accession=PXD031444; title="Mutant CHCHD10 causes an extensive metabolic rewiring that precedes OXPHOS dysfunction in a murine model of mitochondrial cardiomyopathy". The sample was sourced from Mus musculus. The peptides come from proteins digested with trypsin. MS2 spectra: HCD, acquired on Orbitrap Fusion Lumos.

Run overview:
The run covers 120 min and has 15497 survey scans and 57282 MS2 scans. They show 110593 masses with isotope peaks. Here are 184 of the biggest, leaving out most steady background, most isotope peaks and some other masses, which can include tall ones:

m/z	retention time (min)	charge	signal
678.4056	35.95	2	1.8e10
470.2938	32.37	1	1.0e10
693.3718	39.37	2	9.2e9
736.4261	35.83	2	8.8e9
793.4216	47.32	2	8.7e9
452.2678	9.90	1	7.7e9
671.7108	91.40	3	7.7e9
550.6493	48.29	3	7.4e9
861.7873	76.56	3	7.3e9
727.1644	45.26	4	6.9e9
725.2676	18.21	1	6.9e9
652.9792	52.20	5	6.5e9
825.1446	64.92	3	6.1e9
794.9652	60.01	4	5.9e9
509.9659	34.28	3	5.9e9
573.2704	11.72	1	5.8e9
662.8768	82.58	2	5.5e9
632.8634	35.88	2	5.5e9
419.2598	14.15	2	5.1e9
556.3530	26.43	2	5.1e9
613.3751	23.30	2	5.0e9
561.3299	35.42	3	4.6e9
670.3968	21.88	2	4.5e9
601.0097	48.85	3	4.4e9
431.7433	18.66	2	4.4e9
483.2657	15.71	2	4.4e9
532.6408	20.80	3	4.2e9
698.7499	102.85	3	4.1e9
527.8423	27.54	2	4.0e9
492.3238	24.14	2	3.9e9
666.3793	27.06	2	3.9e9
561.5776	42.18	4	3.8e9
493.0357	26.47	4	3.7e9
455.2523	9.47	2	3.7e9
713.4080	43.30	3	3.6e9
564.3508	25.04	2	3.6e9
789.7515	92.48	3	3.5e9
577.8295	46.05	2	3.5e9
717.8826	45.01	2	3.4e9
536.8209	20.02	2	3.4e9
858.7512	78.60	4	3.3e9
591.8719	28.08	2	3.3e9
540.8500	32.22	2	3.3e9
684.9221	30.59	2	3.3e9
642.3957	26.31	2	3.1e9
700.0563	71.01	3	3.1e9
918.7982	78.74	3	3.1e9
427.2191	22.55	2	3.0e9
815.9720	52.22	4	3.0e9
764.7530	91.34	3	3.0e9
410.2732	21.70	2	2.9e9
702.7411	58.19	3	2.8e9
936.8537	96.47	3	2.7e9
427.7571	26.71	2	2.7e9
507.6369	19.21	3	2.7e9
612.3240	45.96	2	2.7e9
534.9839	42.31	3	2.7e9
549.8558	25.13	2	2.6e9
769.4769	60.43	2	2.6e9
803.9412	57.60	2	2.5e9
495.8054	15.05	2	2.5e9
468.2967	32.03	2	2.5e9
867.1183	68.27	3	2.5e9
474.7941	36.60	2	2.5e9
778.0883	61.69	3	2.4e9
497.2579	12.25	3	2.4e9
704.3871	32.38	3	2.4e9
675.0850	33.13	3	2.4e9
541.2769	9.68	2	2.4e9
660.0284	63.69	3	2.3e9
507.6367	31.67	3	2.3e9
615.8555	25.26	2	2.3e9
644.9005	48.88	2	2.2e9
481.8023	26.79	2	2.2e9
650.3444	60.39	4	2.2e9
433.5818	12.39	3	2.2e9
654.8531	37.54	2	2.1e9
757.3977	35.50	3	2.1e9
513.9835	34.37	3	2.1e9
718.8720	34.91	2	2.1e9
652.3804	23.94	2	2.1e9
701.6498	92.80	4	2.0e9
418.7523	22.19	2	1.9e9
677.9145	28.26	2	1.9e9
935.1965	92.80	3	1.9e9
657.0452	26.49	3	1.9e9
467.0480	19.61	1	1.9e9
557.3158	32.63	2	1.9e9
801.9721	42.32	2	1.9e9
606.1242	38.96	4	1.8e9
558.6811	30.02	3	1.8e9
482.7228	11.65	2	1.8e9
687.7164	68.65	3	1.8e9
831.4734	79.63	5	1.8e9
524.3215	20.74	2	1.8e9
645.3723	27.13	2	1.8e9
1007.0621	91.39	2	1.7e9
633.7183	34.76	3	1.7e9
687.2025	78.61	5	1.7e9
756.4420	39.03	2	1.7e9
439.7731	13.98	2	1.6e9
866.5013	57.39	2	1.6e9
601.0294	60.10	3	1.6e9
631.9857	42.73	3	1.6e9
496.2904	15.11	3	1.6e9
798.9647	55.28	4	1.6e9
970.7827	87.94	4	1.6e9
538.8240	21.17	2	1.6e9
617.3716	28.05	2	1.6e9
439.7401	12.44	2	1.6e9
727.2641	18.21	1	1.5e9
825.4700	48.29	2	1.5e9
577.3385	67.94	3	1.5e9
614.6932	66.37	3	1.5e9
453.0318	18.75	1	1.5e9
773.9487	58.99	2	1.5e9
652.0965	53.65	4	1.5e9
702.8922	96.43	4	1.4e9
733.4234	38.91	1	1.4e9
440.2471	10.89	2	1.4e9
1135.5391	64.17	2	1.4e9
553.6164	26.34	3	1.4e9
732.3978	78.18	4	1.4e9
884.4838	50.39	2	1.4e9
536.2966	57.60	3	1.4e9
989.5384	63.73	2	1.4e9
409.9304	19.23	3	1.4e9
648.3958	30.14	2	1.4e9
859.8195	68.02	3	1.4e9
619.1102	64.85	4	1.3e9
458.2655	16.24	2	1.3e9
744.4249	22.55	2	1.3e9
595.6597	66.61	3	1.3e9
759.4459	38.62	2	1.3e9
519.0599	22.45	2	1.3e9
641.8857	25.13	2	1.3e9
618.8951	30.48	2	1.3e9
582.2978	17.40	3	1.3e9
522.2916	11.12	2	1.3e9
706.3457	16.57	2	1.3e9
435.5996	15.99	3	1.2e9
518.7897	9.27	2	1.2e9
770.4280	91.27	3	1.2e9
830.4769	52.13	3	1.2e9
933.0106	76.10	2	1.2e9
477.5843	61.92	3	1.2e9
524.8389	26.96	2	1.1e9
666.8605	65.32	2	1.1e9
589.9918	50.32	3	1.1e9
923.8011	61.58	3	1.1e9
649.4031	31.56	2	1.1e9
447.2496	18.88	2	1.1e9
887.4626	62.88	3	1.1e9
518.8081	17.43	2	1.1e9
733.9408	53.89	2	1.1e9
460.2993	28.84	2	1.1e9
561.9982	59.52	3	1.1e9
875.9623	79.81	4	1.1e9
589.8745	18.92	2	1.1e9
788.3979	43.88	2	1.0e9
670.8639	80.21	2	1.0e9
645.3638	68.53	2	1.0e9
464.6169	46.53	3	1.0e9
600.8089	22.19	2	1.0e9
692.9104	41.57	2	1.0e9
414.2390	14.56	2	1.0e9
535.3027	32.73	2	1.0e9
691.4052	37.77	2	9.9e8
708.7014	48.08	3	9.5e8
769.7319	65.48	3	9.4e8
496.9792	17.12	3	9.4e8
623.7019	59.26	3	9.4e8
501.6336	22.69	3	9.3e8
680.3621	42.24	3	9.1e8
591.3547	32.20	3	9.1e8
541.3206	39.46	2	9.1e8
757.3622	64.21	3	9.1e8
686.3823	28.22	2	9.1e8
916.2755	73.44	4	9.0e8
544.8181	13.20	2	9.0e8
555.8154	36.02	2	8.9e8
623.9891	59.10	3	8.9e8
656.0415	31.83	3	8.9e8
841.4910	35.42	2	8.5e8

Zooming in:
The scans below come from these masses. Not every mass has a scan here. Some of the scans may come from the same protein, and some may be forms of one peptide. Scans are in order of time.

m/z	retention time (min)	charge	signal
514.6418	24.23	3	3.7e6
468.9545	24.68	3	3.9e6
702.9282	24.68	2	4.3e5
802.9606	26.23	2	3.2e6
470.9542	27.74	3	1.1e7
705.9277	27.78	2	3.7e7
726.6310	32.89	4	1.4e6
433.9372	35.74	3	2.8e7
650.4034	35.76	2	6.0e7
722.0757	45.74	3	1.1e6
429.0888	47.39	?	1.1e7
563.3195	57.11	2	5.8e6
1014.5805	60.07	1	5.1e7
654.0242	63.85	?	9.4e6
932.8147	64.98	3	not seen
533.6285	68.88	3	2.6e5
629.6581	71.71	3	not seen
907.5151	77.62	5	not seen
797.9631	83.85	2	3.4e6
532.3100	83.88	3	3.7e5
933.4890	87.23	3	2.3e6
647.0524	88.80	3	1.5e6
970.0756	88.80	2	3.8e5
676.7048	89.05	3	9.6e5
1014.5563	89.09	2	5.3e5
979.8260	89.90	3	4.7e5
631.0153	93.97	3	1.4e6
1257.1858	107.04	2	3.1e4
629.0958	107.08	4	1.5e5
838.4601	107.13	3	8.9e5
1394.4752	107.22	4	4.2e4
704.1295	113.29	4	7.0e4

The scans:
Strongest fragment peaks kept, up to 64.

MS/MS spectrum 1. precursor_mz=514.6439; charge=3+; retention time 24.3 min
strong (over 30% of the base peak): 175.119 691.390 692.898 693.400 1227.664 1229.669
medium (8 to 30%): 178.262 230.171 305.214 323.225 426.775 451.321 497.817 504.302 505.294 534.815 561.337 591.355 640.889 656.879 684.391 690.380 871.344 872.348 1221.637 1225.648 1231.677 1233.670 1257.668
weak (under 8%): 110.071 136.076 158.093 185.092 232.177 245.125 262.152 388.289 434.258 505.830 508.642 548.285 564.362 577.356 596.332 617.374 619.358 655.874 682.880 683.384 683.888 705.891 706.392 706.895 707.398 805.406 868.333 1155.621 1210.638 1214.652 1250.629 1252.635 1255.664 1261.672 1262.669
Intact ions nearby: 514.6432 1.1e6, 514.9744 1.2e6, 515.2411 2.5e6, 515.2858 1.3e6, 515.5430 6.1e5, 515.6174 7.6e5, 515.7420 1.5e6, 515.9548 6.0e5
Ions assigned: 175.119 y1; 262.152 y2; 561.337 y5; 690.380 y6; 805.406 y7; 426.775 b2(2+); 534.815 b4(2+); 591.355 b5(2+); 640.889 b6(2+); 158.093 y1-NH3; 245.125 y2-NH3; 508.642 precursor-H2O(3+); 305.214 tag ion
Matches: {"(+304.21)-K(+304.21)DESLVSR": "near certain"}
Protein: Nucleoporin NUP35 (Nup35, Q8R4R6)

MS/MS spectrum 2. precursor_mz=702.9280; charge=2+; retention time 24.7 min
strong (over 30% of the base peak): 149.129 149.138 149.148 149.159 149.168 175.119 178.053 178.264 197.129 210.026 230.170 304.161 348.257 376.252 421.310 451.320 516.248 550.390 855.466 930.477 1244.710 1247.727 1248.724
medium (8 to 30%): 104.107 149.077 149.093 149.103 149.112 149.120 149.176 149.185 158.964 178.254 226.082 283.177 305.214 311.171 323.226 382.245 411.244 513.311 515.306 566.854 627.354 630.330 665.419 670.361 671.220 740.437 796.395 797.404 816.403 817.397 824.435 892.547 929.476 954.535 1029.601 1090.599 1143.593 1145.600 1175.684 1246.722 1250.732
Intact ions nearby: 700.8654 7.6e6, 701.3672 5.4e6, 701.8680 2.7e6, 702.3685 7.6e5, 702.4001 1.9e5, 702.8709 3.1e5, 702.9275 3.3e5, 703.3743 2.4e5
Ions assigned: 451.320 y1; 550.390 y2; 665.419 y3; 892.547 y6; 1029.601 y7; 515.306 y7(2+); 376.252 b1; 513.311 b2; 627.354 b4; 740.437 b5; 855.466 b6; 954.535 b7; 348.257 a1; 305.214 tag ion
Matches: {"(+304.21)-AHGGIDVK(+304.21)": "near certain"}
Protein: Putative phospholipase B-like 2 (Plbd2, Q3TCN2)

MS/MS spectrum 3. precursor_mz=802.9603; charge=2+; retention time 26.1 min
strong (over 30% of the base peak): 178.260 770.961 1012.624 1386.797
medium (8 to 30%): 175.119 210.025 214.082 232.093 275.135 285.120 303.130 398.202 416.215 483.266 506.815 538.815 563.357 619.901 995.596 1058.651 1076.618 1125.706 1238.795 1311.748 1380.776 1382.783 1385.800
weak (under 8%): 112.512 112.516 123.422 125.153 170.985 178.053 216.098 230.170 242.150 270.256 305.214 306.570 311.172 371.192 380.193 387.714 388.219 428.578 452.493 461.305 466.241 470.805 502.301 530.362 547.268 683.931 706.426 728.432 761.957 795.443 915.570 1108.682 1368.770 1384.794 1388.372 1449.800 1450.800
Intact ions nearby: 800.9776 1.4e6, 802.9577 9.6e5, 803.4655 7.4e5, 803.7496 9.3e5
Ions assigned: 175.119 y1; 547.268 y4; 1076.618 y6; 538.815 y6(2+); 232.093 b3; 303.130 b4; 416.215 b5; 1058.651 b8; 483.266 y4-CH4SO; 915.570 y5-CH4SO; 1012.624 y6-CH4SO; 506.815 y6-CH4SO(2+); 1125.706 y7-CH4SO; 1238.795 y8-CH4SO; 214.082 b3-H2O; 285.120 b4-H2O; 398.202 b5-H2O; 275.135 a4; 388.219 a5; 770.961 precursor-CH4SO(2+); 305.214 tag ion
Matches: {"SSGALLPK(+304.21)PQM(+15.99)R": "very likely", "SSGALLPK(+304.21)P(+15.99)QMR": "long shot"}
These differ only in where the modification sits.
Protein: Cytochrome c oxidase subunit 6C (Cox6c, Q9CPQ1)

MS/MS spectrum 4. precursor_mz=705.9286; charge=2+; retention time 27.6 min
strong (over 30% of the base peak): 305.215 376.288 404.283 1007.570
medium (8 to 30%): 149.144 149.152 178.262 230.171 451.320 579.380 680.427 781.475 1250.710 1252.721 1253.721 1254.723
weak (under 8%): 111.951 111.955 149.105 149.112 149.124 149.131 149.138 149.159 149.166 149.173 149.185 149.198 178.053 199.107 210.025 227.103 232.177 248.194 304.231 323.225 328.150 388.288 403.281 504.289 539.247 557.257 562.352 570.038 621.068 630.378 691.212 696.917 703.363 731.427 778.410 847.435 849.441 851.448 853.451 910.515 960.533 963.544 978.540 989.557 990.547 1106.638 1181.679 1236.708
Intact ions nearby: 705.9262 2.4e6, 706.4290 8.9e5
Ions assigned: 451.320 y1; 579.380 y2; 680.427 y3; 781.475 y4; 910.515 y5; 1007.570 y6; 504.289 y6(2+); 404.283 b1; 630.378 b3; 731.427 b4; 960.533 b6; 562.352 y2-NH3; 989.557 y6-H2O; 990.547 y6-NH3; 376.288 a1; 696.917 precursor-H2O(2+); 199.107 PE-CO internal; 227.103 PE internal; 328.150 PET internal; 557.257 PETTQ internal; 305.215 tag ion
Matches: {"(+304.21)-VPETTQK(+304.21)": "near certain"}
Protein: GTP:AMP phosphotransferase AK3, mitochondrial (Ak3, Q9WTP7)

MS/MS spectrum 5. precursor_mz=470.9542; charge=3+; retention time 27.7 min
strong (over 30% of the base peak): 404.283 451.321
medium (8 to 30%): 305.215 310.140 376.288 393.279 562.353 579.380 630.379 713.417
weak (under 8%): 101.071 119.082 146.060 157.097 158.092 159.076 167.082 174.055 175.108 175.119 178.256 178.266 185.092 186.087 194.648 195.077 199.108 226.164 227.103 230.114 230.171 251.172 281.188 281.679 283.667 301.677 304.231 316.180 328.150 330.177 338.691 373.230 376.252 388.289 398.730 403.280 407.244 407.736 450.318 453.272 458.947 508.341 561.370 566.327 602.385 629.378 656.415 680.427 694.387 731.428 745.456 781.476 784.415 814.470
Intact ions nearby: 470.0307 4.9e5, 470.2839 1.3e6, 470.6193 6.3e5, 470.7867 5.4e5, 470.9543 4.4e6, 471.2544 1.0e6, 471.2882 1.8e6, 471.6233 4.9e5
The same neutral mass as scan 4, in a different charge state and at about the same time. The peaks in common include scan 4's b1, b3, b4, y1, y2, y3 and y4.
Ions assigned: 451.321 y1; 226.164 y1(2+); 579.380 y2; 680.427 y3; 781.476 y4; 404.283 b1; 630.379 b3; 731.428 b4; 561.370 y2-H2O; 562.353 y2-NH3; 281.679 y2-NH3(2+); 713.417 b4-H2O; 814.470 b5-H2O; 376.288 a1; 602.385 a3; 199.108 PE-CO internal; 227.103 PE internal; 230.114 TQ internal; 310.140 PET-H2O internal; 328.150 PET internal; 101.071 Q immonium; 305.215 tag ion
Matches: {"(+304.21)-VPETTQK(+304.21)": "near certain"}
Protein: GTP:AMP phosphotransferase AK3, mitochondrial (Ak3, Q9WTP7)

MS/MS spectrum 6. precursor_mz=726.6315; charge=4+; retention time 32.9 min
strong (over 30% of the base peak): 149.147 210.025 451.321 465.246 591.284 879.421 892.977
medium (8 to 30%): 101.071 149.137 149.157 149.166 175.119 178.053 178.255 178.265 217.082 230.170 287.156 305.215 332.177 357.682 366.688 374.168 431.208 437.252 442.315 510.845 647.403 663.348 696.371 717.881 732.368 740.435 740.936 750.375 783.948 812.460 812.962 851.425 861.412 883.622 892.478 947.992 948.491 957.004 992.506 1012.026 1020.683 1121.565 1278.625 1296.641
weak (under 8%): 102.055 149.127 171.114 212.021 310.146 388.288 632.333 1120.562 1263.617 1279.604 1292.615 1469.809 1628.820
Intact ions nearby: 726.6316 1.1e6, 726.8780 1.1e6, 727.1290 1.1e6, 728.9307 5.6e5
Ions assigned: 451.321 y1; 883.622 y2; 442.315 y2(2+); 1020.683 y3; 510.845 y3(2+); 647.403 y5(2+); 740.435 y7(2+); 783.948 y8(2+); 812.460 y9(2+); 892.478 y10(2+); 465.246 b1; 663.348 b3; 750.375 b4; 879.421 b5; 992.506 b6; 1120.562 b7; 947.992 y11-NH3(2+); 732.368 b4-H2O; 861.412 b5-H2O; 437.252 a1; 851.425 a5; 217.082 SE internal; 101.071 Q immonium; 102.055 E immonium; 305.215 tag ion; 740.936 y7(2+)+i; 812.962 y9(2+)+i; 892.977 y10(2+)+i; 948.491 y11-NH3(2+)+i; 1121.565 b7+i
Matches: {"(+304.21)-C(+57.02)PTSEIQC(+57.02)GSGEC(+57.02)IHK(+304.21)K(+304.21)": "near certain"}
Protein: Very low-density lipoprotein receptor (Vldlr, P98156)

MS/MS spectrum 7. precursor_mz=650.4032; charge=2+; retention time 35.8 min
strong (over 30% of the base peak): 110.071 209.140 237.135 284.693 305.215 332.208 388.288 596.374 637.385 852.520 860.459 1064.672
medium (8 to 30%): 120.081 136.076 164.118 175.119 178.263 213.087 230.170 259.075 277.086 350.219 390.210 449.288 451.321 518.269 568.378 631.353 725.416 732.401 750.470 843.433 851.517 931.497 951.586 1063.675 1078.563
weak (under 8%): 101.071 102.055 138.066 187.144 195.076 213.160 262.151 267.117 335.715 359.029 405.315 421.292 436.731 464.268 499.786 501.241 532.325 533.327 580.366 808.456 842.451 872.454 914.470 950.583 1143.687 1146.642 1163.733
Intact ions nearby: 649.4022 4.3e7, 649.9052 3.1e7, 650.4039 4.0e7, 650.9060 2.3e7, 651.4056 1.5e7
Ions assigned: 451.321 y1; 580.366 y2; 637.385 y3; 750.470 y4; 851.517 y5; 950.583 y6; 1063.675 y7; 237.135 b2; 350.219 b3; 449.288 b4; 532.325 b5-H2O; 209.140 a2; 421.292 a4; 213.160 VL internal; 102.055 E immonium; 110.071 H immonium; 305.215 tag ion
Matches: {"HVLVTLGEK(+304.21)": "near certain"}
Protein: Myosin light polypeptide 6 (Myl6, Q60605)

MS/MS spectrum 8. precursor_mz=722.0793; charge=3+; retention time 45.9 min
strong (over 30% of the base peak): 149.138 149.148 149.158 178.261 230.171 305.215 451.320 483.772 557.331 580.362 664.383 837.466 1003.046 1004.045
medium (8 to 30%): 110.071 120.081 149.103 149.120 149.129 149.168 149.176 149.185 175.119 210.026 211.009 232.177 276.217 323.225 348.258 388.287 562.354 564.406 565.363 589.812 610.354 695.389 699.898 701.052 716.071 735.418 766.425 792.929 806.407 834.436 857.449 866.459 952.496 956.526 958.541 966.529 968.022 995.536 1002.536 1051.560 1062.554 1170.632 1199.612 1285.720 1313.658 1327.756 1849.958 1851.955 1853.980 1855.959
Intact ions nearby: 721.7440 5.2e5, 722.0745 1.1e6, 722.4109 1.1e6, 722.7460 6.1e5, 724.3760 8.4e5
Ions assigned: 451.320 y1; 580.362 y2; 695.389 y3; 766.425 y4; 837.466 y5; 952.496 y6; 1051.560 y7; 1313.658 y9; 557.331 b4(2+); 1327.756 b6; 664.383 b6(2+); 699.898 b7(2+); 735.418 b8(2+); 792.929 b9(2+); 857.449 b10(2+); 562.354 y2-H2O; 716.071 precursor-H2O(3+); 120.081 F immonium; 305.215 tag ion
Matches: {"(+304.21)-NK(+304.21)FDVDAADEK(+304.21)": "very likely"}
Protein: 5'-3' exoribonuclease 2 (Xrn2, Q9DBR1)

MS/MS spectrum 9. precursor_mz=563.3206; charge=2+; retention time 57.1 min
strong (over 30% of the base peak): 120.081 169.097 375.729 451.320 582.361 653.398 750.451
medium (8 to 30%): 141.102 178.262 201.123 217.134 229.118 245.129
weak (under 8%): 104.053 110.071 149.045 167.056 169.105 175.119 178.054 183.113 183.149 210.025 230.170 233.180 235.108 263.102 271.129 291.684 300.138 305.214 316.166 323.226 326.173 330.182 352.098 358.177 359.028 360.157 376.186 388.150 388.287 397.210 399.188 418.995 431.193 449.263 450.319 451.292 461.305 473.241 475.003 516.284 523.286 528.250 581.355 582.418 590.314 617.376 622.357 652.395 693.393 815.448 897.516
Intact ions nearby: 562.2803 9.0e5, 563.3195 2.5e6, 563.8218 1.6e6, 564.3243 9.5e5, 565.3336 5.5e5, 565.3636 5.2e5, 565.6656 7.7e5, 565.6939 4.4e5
Ions assigned: 451.320 y1; 582.361 y2; 653.398 y3; 750.451 y4; 375.729 y4(2+); 897.516 y5; 449.263 y5(2+); 229.118 b2; 376.186 b3; 473.241 b4; 358.177 b3-H2O; 201.123 a2; 141.102 PA-CO internal; 169.097 PA internal; 217.134 FP-CO internal; 235.108 DF-CO internal; 245.129 FP internal; 263.102 DF internal; 300.138 PAM internal; 316.166 FPA internal; 360.157 DFP internal; 431.193 DFPA internal; 104.053 M immonium; 120.081 F immonium; 305.214 tag ion
Matches: {"LDFPAMK(+304.21)": "very likely"}
Protein: Lactoylglutathione lyase (Glo1, Q9CPU0)

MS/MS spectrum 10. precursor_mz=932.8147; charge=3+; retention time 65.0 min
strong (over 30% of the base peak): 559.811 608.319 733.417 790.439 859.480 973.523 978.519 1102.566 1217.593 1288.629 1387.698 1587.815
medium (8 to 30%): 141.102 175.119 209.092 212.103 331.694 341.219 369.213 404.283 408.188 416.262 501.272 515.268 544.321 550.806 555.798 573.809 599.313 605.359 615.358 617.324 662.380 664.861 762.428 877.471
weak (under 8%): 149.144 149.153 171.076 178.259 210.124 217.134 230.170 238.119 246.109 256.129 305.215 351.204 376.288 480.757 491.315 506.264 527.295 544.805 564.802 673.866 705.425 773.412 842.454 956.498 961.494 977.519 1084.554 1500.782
Ions assigned: 175.119 y1; 416.262 y4; 544.321 y5; 615.358 y6; 762.428 y7; 859.480 y8; 973.523 y9; 1102.566 y10; 1217.593 y11; 1288.629 y12; 1387.698 y13; 1500.782 y14; 1587.815 y15; 404.283 b1; 491.315 b2; 605.359 b3; 662.380 b4; 733.417 b5; 790.439 b6; 527.295 y5-NH3; 842.454 y8-NH3; 956.498 y9-NH3; 1084.554 y10-H2O; 773.412 b6-NH3; 376.288 a1; 705.425 a5; 212.103 NP internal; 305.215 tag ion
Matches: {"(+304.21)-VSNGAGTMSVSLVADENPFAQGALR picked at isotope +1": "very likely"}
Protein: Gelsolin (GSN, Q3SX14, Bos taurus), a common contaminant

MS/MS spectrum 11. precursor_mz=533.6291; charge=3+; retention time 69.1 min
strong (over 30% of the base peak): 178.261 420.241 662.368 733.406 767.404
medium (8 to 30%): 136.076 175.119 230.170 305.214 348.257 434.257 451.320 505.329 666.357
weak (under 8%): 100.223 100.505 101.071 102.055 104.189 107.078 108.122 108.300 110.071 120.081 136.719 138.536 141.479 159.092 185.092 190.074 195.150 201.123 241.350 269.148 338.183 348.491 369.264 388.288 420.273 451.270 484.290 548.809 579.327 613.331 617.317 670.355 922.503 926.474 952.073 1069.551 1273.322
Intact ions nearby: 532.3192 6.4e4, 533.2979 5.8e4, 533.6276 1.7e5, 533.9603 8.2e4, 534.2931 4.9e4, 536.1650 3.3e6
Ions assigned: 175.119 y1; 338.183 y2; 451.270 y3; 579.327 y4; 666.357 y5; 767.404 y6; 420.241 b1; 662.368 b3; 733.406 b4; 505.329 a2; 201.123 VT internal; 101.071 Q immonium; 102.055 E immonium; 136.076 Y immonium; 305.214 tag ion
Matches: {"(+304.21)-DLEAVTSQLYR": "near certain"}
Protein: Coiled-coil domain-containing protein 167 (Ccdc167, Q9D162)

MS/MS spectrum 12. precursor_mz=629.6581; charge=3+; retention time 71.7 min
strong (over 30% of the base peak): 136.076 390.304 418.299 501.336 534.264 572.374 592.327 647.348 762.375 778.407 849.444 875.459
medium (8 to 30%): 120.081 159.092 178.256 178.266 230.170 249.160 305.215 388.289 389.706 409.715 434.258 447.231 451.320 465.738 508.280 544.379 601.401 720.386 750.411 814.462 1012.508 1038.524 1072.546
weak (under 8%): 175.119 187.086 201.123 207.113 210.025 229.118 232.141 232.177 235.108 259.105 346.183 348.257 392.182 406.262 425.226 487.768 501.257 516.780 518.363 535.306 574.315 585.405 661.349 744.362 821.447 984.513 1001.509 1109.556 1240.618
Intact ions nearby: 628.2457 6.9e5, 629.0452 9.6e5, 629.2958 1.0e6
Ions assigned: 175.119 y1; 232.141 y2; 346.183 y3; 447.231 y4; 534.264 y5; 647.348 y6; 762.375 y7; 875.459 y8; 1038.524 y9; 1109.556 y10; 434.258 b1; 535.306 b2; 592.327 b3; 778.407 b4; 849.444 b5; 1012.508 b6; 1240.618 b8; 744.362 y7-H2O; 574.315 b3-H2O; 406.262 a1; 750.411 a4; 821.447 a5; 984.513 a6; 201.123 LS internal; 207.113 AY-CO internal; 229.118 LD internal; 235.108 AY internal; 392.182 YLD internal; 136.076 Y immonium; 159.092 W immonium; 305.215 tag ion
Matches: {"(+304.21)-ETGWAYLDLSTNGR": "near certain"}
Protein: Putative phospholipase B-like 2 (Plbd2, Q3TCN2)

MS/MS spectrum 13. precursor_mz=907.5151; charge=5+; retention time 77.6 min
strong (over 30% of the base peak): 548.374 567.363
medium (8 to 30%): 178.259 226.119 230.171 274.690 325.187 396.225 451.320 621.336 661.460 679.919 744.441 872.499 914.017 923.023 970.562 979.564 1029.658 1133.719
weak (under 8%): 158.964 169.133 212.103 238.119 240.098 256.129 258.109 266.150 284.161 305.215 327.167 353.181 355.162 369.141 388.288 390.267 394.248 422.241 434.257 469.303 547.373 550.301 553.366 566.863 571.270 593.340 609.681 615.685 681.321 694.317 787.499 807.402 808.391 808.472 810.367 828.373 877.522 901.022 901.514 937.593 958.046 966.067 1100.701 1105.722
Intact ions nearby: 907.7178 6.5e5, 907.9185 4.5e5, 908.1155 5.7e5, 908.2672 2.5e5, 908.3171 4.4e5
Ions assigned: 451.320 y1; 548.374 y2; 274.690 y2(2+); 661.460 y3; 1029.658 y7; 1100.701 y8; 434.257 b1; 937.593 b3; 469.303 b3(2+); 1133.719 b5; 567.363 b5(2+); 679.919 b7(2+); 744.441 b8(2+); 808.472 b9(2+); 872.499 b10(2+); 923.023 b11(2+); 979.564 b12(2+); 914.017 b11-H2O(2+); 970.562 b12-H2O(2+); 1105.722 a5; 226.119 PQ internal; 238.119 PAS-H2O internal; 240.098 QE-H2O internal; 256.129 PAS internal; 258.109 QE internal; 266.150 PSV-H2O internal; 284.161 PSV internal; 325.187 VPQ internal; 327.167 APAS internal; 355.162 PQE internal; 396.225 PVQA internal; 422.241 PVPQ internal; 550.301 PQPVQ internal; 571.270 PSVSAE internal; 621.336 PQPVQA internal; 305.215 tag ion
Matches: {"(+304.21)-EAK(+304.21)PVPQEQQTLPSVSAEQEVPQPVQAPASLLPK(+304.21)": "very likely"}
Protein: Uncharacterized protein C1orf198 homolog (Q8C3W1)

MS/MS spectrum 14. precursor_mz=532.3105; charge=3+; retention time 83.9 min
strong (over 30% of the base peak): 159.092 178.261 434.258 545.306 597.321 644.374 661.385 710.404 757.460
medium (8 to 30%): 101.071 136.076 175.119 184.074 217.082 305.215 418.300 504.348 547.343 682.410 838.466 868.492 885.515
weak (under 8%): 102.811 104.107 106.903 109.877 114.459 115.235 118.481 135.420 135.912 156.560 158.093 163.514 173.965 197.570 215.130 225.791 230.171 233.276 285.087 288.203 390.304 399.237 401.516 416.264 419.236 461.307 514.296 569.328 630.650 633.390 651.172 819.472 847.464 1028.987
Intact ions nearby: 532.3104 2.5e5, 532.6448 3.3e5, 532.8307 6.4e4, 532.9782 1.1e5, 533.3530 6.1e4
Ions assigned: 175.119 y1; 288.203 y2; 416.264 y3; 545.306 y4; 644.374 y5; 757.460 y6; 885.515 y7; 434.258 b1; 597.321 b2; 710.404 b3; 838.466 b4; 158.093 y1-NH3; 399.237 y3-NH3; 868.492 y7-NH3; 569.328 a2; 682.410 a3; 101.071 Q immonium; 136.076 Y immonium; 305.215 tag ion
Matches: {"(+304.21)-EYIQLVEQLR": "near certain"}
Protein: Very low-density lipoprotein receptor (Vldlr, P98156)

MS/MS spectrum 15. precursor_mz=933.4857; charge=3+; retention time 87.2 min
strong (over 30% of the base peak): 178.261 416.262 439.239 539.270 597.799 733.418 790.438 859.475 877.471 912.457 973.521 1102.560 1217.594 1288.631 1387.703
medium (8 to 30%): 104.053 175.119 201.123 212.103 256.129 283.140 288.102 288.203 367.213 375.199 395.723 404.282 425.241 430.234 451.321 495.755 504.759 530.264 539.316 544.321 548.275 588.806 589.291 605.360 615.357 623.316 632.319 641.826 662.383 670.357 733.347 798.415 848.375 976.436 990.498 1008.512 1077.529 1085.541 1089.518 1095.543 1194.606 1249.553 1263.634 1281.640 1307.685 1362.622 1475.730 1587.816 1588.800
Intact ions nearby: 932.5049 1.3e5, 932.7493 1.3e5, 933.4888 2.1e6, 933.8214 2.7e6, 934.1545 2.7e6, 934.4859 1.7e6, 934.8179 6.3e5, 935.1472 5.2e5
Ions assigned: 175.119 y1; 288.203 y2; 416.262 y4; 544.321 y5; 615.357 y6; 859.475 y8; 973.521 y9; 1102.560 y10; 1217.594 y11; 1288.631 y12; 1387.703 y13; 1587.816 y15; 404.282 b1; 605.360 b3; 662.383 b4; 733.418 b5; 790.438 b6; 877.471 b7; 1085.541 y10-NH3; 201.123 SL internal; 212.103 NP internal; 104.053 M immonium
Matches: {"(+304.21)-VSNGAGSM(+15.99)SVSLVADENPFAQGALR picked at isotope +1": "very likely"}
Protein: Gelsolin (Gsn, P13020)

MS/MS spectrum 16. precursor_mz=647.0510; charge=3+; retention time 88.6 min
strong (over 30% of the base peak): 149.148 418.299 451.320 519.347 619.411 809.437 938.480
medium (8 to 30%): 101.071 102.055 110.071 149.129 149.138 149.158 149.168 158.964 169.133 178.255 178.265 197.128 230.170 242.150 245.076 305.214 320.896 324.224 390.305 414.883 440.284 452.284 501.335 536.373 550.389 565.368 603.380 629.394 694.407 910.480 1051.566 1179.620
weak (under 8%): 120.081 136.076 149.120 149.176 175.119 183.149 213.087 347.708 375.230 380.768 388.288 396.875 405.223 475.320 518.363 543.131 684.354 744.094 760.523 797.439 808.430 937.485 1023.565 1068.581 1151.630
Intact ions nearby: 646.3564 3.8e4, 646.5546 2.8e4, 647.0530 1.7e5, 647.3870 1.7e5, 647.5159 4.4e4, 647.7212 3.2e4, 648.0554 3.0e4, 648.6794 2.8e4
Ions assigned: 451.320 y1; 550.389 y2; 324.224 y3(2+); 760.523 y4; 380.768 y4(2+); 501.335 y6(2+); 452.284 b1; 565.368 b2; 694.407 b3; 809.437 b4; 938.480 b5; 1051.566 b6; 1179.620 b7; 910.480 a5; 1023.565 a6; 1151.630 a7; 101.071 Q immonium; 102.055 E immonium; 120.081 F immonium; 305.214 tag ion
Matches: {"(+304.21)-FIEDELQIPVK(+304.21)": "near certain"}
Protein: Adenylosuccinate synthetase isozyme 2 (Adss2, P46664)

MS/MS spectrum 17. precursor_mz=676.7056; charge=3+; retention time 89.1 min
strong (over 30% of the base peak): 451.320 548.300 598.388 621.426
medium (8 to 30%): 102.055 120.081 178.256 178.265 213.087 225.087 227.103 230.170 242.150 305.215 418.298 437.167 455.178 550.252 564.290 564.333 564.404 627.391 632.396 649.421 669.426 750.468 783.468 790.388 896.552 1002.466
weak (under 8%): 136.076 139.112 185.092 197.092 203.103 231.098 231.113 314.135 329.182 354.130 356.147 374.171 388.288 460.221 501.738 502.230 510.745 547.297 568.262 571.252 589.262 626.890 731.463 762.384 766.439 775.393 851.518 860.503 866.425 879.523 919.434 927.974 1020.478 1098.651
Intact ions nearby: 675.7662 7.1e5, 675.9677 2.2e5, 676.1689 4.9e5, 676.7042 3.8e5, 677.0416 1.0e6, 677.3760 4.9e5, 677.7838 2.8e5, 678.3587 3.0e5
Ions assigned: 451.320 y1; 564.404 y2; 621.426 y3; 750.468 y4; 851.518 y5; 242.150 b2; 329.182 b3; 314.135 SPE internal; 374.171 PEF internal; 502.230 PEFQ internal; 589.262 PEFQS internal; 102.055 E immonium; 120.081 F immonium; 305.215 tag ion
Matches: {"LQSPEFQSLFTEGLK(+304.21)": "near certain"}
Protein: CCA tRNA nucleotidyltransferase 1, mitochondrial (Trnt1, Q8K1J6)

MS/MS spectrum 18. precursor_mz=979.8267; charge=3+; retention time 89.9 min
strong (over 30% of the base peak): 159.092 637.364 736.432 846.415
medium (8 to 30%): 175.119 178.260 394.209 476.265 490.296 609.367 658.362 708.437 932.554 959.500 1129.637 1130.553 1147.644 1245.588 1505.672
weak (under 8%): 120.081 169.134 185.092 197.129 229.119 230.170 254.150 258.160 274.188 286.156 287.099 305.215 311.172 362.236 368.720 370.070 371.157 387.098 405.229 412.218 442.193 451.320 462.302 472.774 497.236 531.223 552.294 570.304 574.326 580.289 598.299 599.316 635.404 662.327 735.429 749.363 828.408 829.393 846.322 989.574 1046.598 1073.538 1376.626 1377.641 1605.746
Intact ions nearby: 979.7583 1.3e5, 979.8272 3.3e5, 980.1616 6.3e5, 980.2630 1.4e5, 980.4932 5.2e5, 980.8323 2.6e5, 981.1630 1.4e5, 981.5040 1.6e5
Ions assigned: 175.119 y1; 274.188 y2; 405.229 y3; 476.265 y4; 662.327 y6; 749.363 y7; 846.415 y8; 959.500 y9; 1073.538 y10; 1130.553 y11; 1245.588 y12; 1376.626 y13; 1505.672 y14; 362.236 b1; 490.296 b2; 637.364 b3; 736.432 b4; 932.554 b6; 989.574 b7; 1046.598 b8; 1147.644 b9; 828.408 y8-H2O; 829.393 y8-NH3; 1129.637 b9-H2O; 462.302 a2; 609.367 a3; 708.437 a4; 169.134 VP-CO internal; 185.092 PS internal; 197.129 VP internal; 229.119 VE internal; 254.150 PVG internal; 258.160 WV-CO internal; 286.156 WV internal; 287.099 DGN internal; 311.172 PVGG internal; 371.157 PSGE internal; 412.218 NLPS internal; 442.193 PSGEA internal; 598.299 PVGGTW internal; 120.081 F immonium; 159.092 W immonium; 305.215 tag ion; 1377.641 y13+i
Matches: {"(+304.21)-GQFVPVGGTWVEMDGNLPSGEAMVR": "near certain"}
Protein: Alpha-mannosidase 2C1 (Man2c1, Q91W89)

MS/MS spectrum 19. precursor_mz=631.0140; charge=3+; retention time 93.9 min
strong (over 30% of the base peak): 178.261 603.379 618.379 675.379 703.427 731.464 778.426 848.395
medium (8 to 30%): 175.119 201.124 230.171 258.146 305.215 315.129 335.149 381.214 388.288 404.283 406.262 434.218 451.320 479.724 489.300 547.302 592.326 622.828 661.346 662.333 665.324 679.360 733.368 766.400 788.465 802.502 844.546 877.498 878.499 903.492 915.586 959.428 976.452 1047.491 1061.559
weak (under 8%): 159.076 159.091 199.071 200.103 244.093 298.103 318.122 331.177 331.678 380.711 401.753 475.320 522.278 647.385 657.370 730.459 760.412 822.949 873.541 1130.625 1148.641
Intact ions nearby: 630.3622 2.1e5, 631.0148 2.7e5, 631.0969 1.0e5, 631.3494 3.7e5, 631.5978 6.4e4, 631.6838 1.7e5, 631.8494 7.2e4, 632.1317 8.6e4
Ions assigned: 175.119 y1; 335.149 y2; 434.218 y3; 547.302 y4; 662.333 y5; 733.368 y6; 848.395 y7; 976.452 y8; 1047.491 y9; 404.283 b1; 618.379 b3; 731.464 b4; 844.546 b5; 915.586 b6; 318.122 y2-NH3; 959.428 y8-NH3; 479.724 y8-H2O(2+); 200.103 AQ internal; 244.093 QD internal; 315.129 AQD internal; 305.215 tag ion
Matches: {"(+304.21)-VVDLLAQDADIVC(+57.02)R": "near certain"}
Protein: Adenylosuccinate synthetase isozyme 2 (Adss2, P46664)

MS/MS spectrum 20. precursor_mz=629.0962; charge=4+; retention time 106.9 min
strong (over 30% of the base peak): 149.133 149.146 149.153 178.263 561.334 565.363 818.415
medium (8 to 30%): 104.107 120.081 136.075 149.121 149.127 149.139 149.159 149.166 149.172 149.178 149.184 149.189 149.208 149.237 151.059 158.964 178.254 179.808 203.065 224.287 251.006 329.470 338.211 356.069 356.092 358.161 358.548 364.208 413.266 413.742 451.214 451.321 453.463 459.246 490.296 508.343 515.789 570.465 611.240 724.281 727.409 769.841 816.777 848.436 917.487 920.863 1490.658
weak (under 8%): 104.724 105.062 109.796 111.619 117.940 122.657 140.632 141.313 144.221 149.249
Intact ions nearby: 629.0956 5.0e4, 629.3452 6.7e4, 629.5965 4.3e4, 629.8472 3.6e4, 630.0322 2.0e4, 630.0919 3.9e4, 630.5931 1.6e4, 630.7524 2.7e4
Ions assigned: 451.321 y1; 508.343 y2; 565.363 y3; 490.296 b2; 561.334 b3; 818.415 b5; 917.487 b6; 358.161 IDE internal; 120.081 F immonium
Matches: {"(+304.21)-ANAPC(+57.02)VIFIDELDSVGGK(+304.21)": "very likely"}
Protein: ATP-dependent zinc metalloprotease YME1L1 (Yme1l1, O88967)

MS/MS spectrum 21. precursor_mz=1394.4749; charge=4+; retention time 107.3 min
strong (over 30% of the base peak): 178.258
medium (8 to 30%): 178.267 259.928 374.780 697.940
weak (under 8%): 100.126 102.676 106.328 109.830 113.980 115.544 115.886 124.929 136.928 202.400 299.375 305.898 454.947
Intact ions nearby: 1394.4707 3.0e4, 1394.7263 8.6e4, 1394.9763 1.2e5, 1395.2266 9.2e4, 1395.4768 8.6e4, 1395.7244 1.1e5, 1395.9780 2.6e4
Ions assigned: nothing assigned
Matches: no confident match

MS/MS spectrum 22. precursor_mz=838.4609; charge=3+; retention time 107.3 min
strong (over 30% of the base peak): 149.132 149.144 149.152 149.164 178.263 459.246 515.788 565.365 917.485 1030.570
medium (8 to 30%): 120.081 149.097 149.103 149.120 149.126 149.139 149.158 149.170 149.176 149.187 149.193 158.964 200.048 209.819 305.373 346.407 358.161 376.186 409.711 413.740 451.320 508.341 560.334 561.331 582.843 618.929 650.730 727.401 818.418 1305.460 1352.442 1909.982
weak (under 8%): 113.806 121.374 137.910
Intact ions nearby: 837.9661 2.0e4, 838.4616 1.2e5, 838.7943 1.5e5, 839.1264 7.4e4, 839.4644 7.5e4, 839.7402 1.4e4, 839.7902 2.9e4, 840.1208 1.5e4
The same neutral mass as scan 20, in a different charge state and at about the same time. Shared peaks include that scan's b3, b5, b6, y1, y2 and y3.
Ions assigned: 451.320 y1; 508.341 y2; 565.365 y3; 561.331 b3; 818.418 b5; 917.485 b6; 1030.570 b7; 358.161 IDE internal; 376.186 FID internal; 120.081 F immonium
Matches: {"(+304.21)-ANAPC(+57.02)VIFIDELDSVGGK(+304.21)": "very likely"}
Protein: ATP-dependent zinc metalloprotease YME1L1 (Yme1l1, O88967)

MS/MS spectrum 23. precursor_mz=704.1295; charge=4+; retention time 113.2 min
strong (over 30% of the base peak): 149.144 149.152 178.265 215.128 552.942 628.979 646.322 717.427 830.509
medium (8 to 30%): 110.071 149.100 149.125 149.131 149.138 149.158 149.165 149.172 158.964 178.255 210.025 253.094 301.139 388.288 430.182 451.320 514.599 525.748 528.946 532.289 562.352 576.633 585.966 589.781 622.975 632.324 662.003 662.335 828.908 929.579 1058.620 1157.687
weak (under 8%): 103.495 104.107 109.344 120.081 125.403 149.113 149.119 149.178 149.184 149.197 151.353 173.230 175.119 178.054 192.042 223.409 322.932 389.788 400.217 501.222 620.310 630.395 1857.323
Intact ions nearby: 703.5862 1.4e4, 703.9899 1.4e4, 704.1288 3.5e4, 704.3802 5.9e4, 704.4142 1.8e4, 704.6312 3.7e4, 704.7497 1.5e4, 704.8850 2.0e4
Ions assigned: 175.119 y1; 630.395 y6; 717.427 y7; 830.509 y8; 929.579 y9; 1058.620 y10; 1157.687 y11; 525.748 b6(2+); 589.781 b7(2+); 646.322 b8(2+); 514.599 b10(3+); 828.908 b11(2+); 552.942 b11(3+); 585.966 b12(3+); 628.979 b13(3+); 662.003 b14(3+); 253.094 HD internal; 110.071 H immonium; 662.335 b14(3+)+i
Matches: {"(+304.21)-GNREC(+57.02)EQILHDVEVLSSLALAR": "near certain"}
Protein: Alpha-mannosidase 2C1 (Man2c1, Q91W89)

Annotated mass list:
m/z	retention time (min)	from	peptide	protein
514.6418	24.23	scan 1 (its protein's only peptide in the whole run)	(+304.21)-K(+304.21)DESLVSR	Nup35 (rests on one peptide)
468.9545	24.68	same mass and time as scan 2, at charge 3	(+304.21)-AHGGIDVK(+304.21)	Plbd2
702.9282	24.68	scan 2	(+304.21)-AHGGIDVK(+304.21)	Plbd2
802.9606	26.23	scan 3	SSGALLPK(+304.21)PQM(+15.99)R (site uncertain)	Cox6c
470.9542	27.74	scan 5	(+304.21)-VPETTQK(+304.21)	Ak3
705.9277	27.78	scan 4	(+304.21)-VPETTQK(+304.21)	Ak3
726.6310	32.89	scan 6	(+304.21)-C(+57.02)PTSEIQC(+57.02)GSGEC(+57.02)IHK(+304.21)K(+304.21)	Vldlr
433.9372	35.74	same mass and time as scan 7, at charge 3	HVLVTLGEK(+304.21)	Myl6
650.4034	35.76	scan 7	HVLVTLGEK(+304.21)	Myl6
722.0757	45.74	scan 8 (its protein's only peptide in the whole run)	(+304.21)-NK(+304.21)FDVDAADEK(+304.21)	Xrn2 (rests on one peptide)
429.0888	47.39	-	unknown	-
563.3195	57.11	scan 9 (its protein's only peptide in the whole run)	LDFPAMK(+304.21)	Glo1 (rests on one peptide)
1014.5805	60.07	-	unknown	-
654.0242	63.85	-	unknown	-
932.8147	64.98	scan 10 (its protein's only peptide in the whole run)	(+304.21)-VSNGAGTMSVSLVADENPFAQGALR picked at isotope +1	GSN of Bos taurus, a contaminant (rests on one peptide)
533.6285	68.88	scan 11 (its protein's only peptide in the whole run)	(+304.21)-DLEAVTSQLYR	Ccdc167 (rests on one peptide)
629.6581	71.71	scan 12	(+304.21)-ETGWAYLDLSTNGR	Plbd2
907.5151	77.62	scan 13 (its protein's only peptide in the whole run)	(+304.21)-EAK(+304.21)PVPQEQQTLPSVSAEQEVPQPVQAPASLLPK(+304.21)	Uncharacterized protein C1orf198 homolog (Q8C3W1) (rests on one peptide)
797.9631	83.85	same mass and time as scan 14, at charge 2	(+304.21)-EYIQLVEQLR	Vldlr
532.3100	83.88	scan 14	(+304.21)-EYIQLVEQLR	Vldlr
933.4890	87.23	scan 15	(+304.21)-VSNGAGSM(+15.99)SVSLVADENPFAQGALR picked at isotope +1	Gsn
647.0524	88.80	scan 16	(+304.21)-FIEDELQIPVK(+304.21)	Adss2
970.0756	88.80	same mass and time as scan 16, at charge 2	(+304.21)-FIEDELQIPVK(+304.21)	Adss2
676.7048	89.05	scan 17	LQSPEFQSLFTEGLK(+304.21)	Trnt1
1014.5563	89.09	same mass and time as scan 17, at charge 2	LQSPEFQSLFTEGLK(+304.21)	Trnt1
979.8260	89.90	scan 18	(+304.21)-GQFVPVGGTWVEMDGNLPSGEAMVR	Man2c1
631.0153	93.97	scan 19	(+304.21)-VVDLLAQDADIVC(+57.02)R	Adss2
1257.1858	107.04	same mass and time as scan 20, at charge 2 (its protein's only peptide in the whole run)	(+304.21)-ANAPC(+57.02)VIFIDELDSVGGK(+304.21)	Yme1l1 (rests on one peptide)
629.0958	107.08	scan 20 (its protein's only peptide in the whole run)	(+304.21)-ANAPC(+57.02)VIFIDELDSVGGK(+304.21)	Yme1l1 (rests on one peptide)
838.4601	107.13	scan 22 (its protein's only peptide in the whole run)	(+304.21)-ANAPC(+57.02)VIFIDELDSVGGK(+304.21)	Yme1l1 (rests on one peptide)
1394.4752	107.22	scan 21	unknown	-
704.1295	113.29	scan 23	(+304.21)-GNREC(+57.02)EQILHDVEVLSSLALAR	Man2c1

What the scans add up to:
- Scans 2 and 12: 2 peptides of Putative phospholipase B-like 2 (Plbd2, Q3TCN2). These scans cover residues 100-113 and 532-539 of its 594 residues.
- Scans 6 and 14: 2 peptides of Very low-density lipoprotein receptor (Vldlr, P98156). These scans cover residues 239-255 and 460-469 of its 873 residues.
- Scans 16 and 19: 2 peptides of Adenylosuccinate synthetase isozyme 2 (Adss2, P46664). These scans cover residues 46-59 and 431-441 of its 456 residues.
- Scans 18 and 23: 2 peptides of Alpha-mannosidase 2C1 (Man2c1, Q91W89). These scans cover residues 323-347 and 531-552 of its 1039 residues.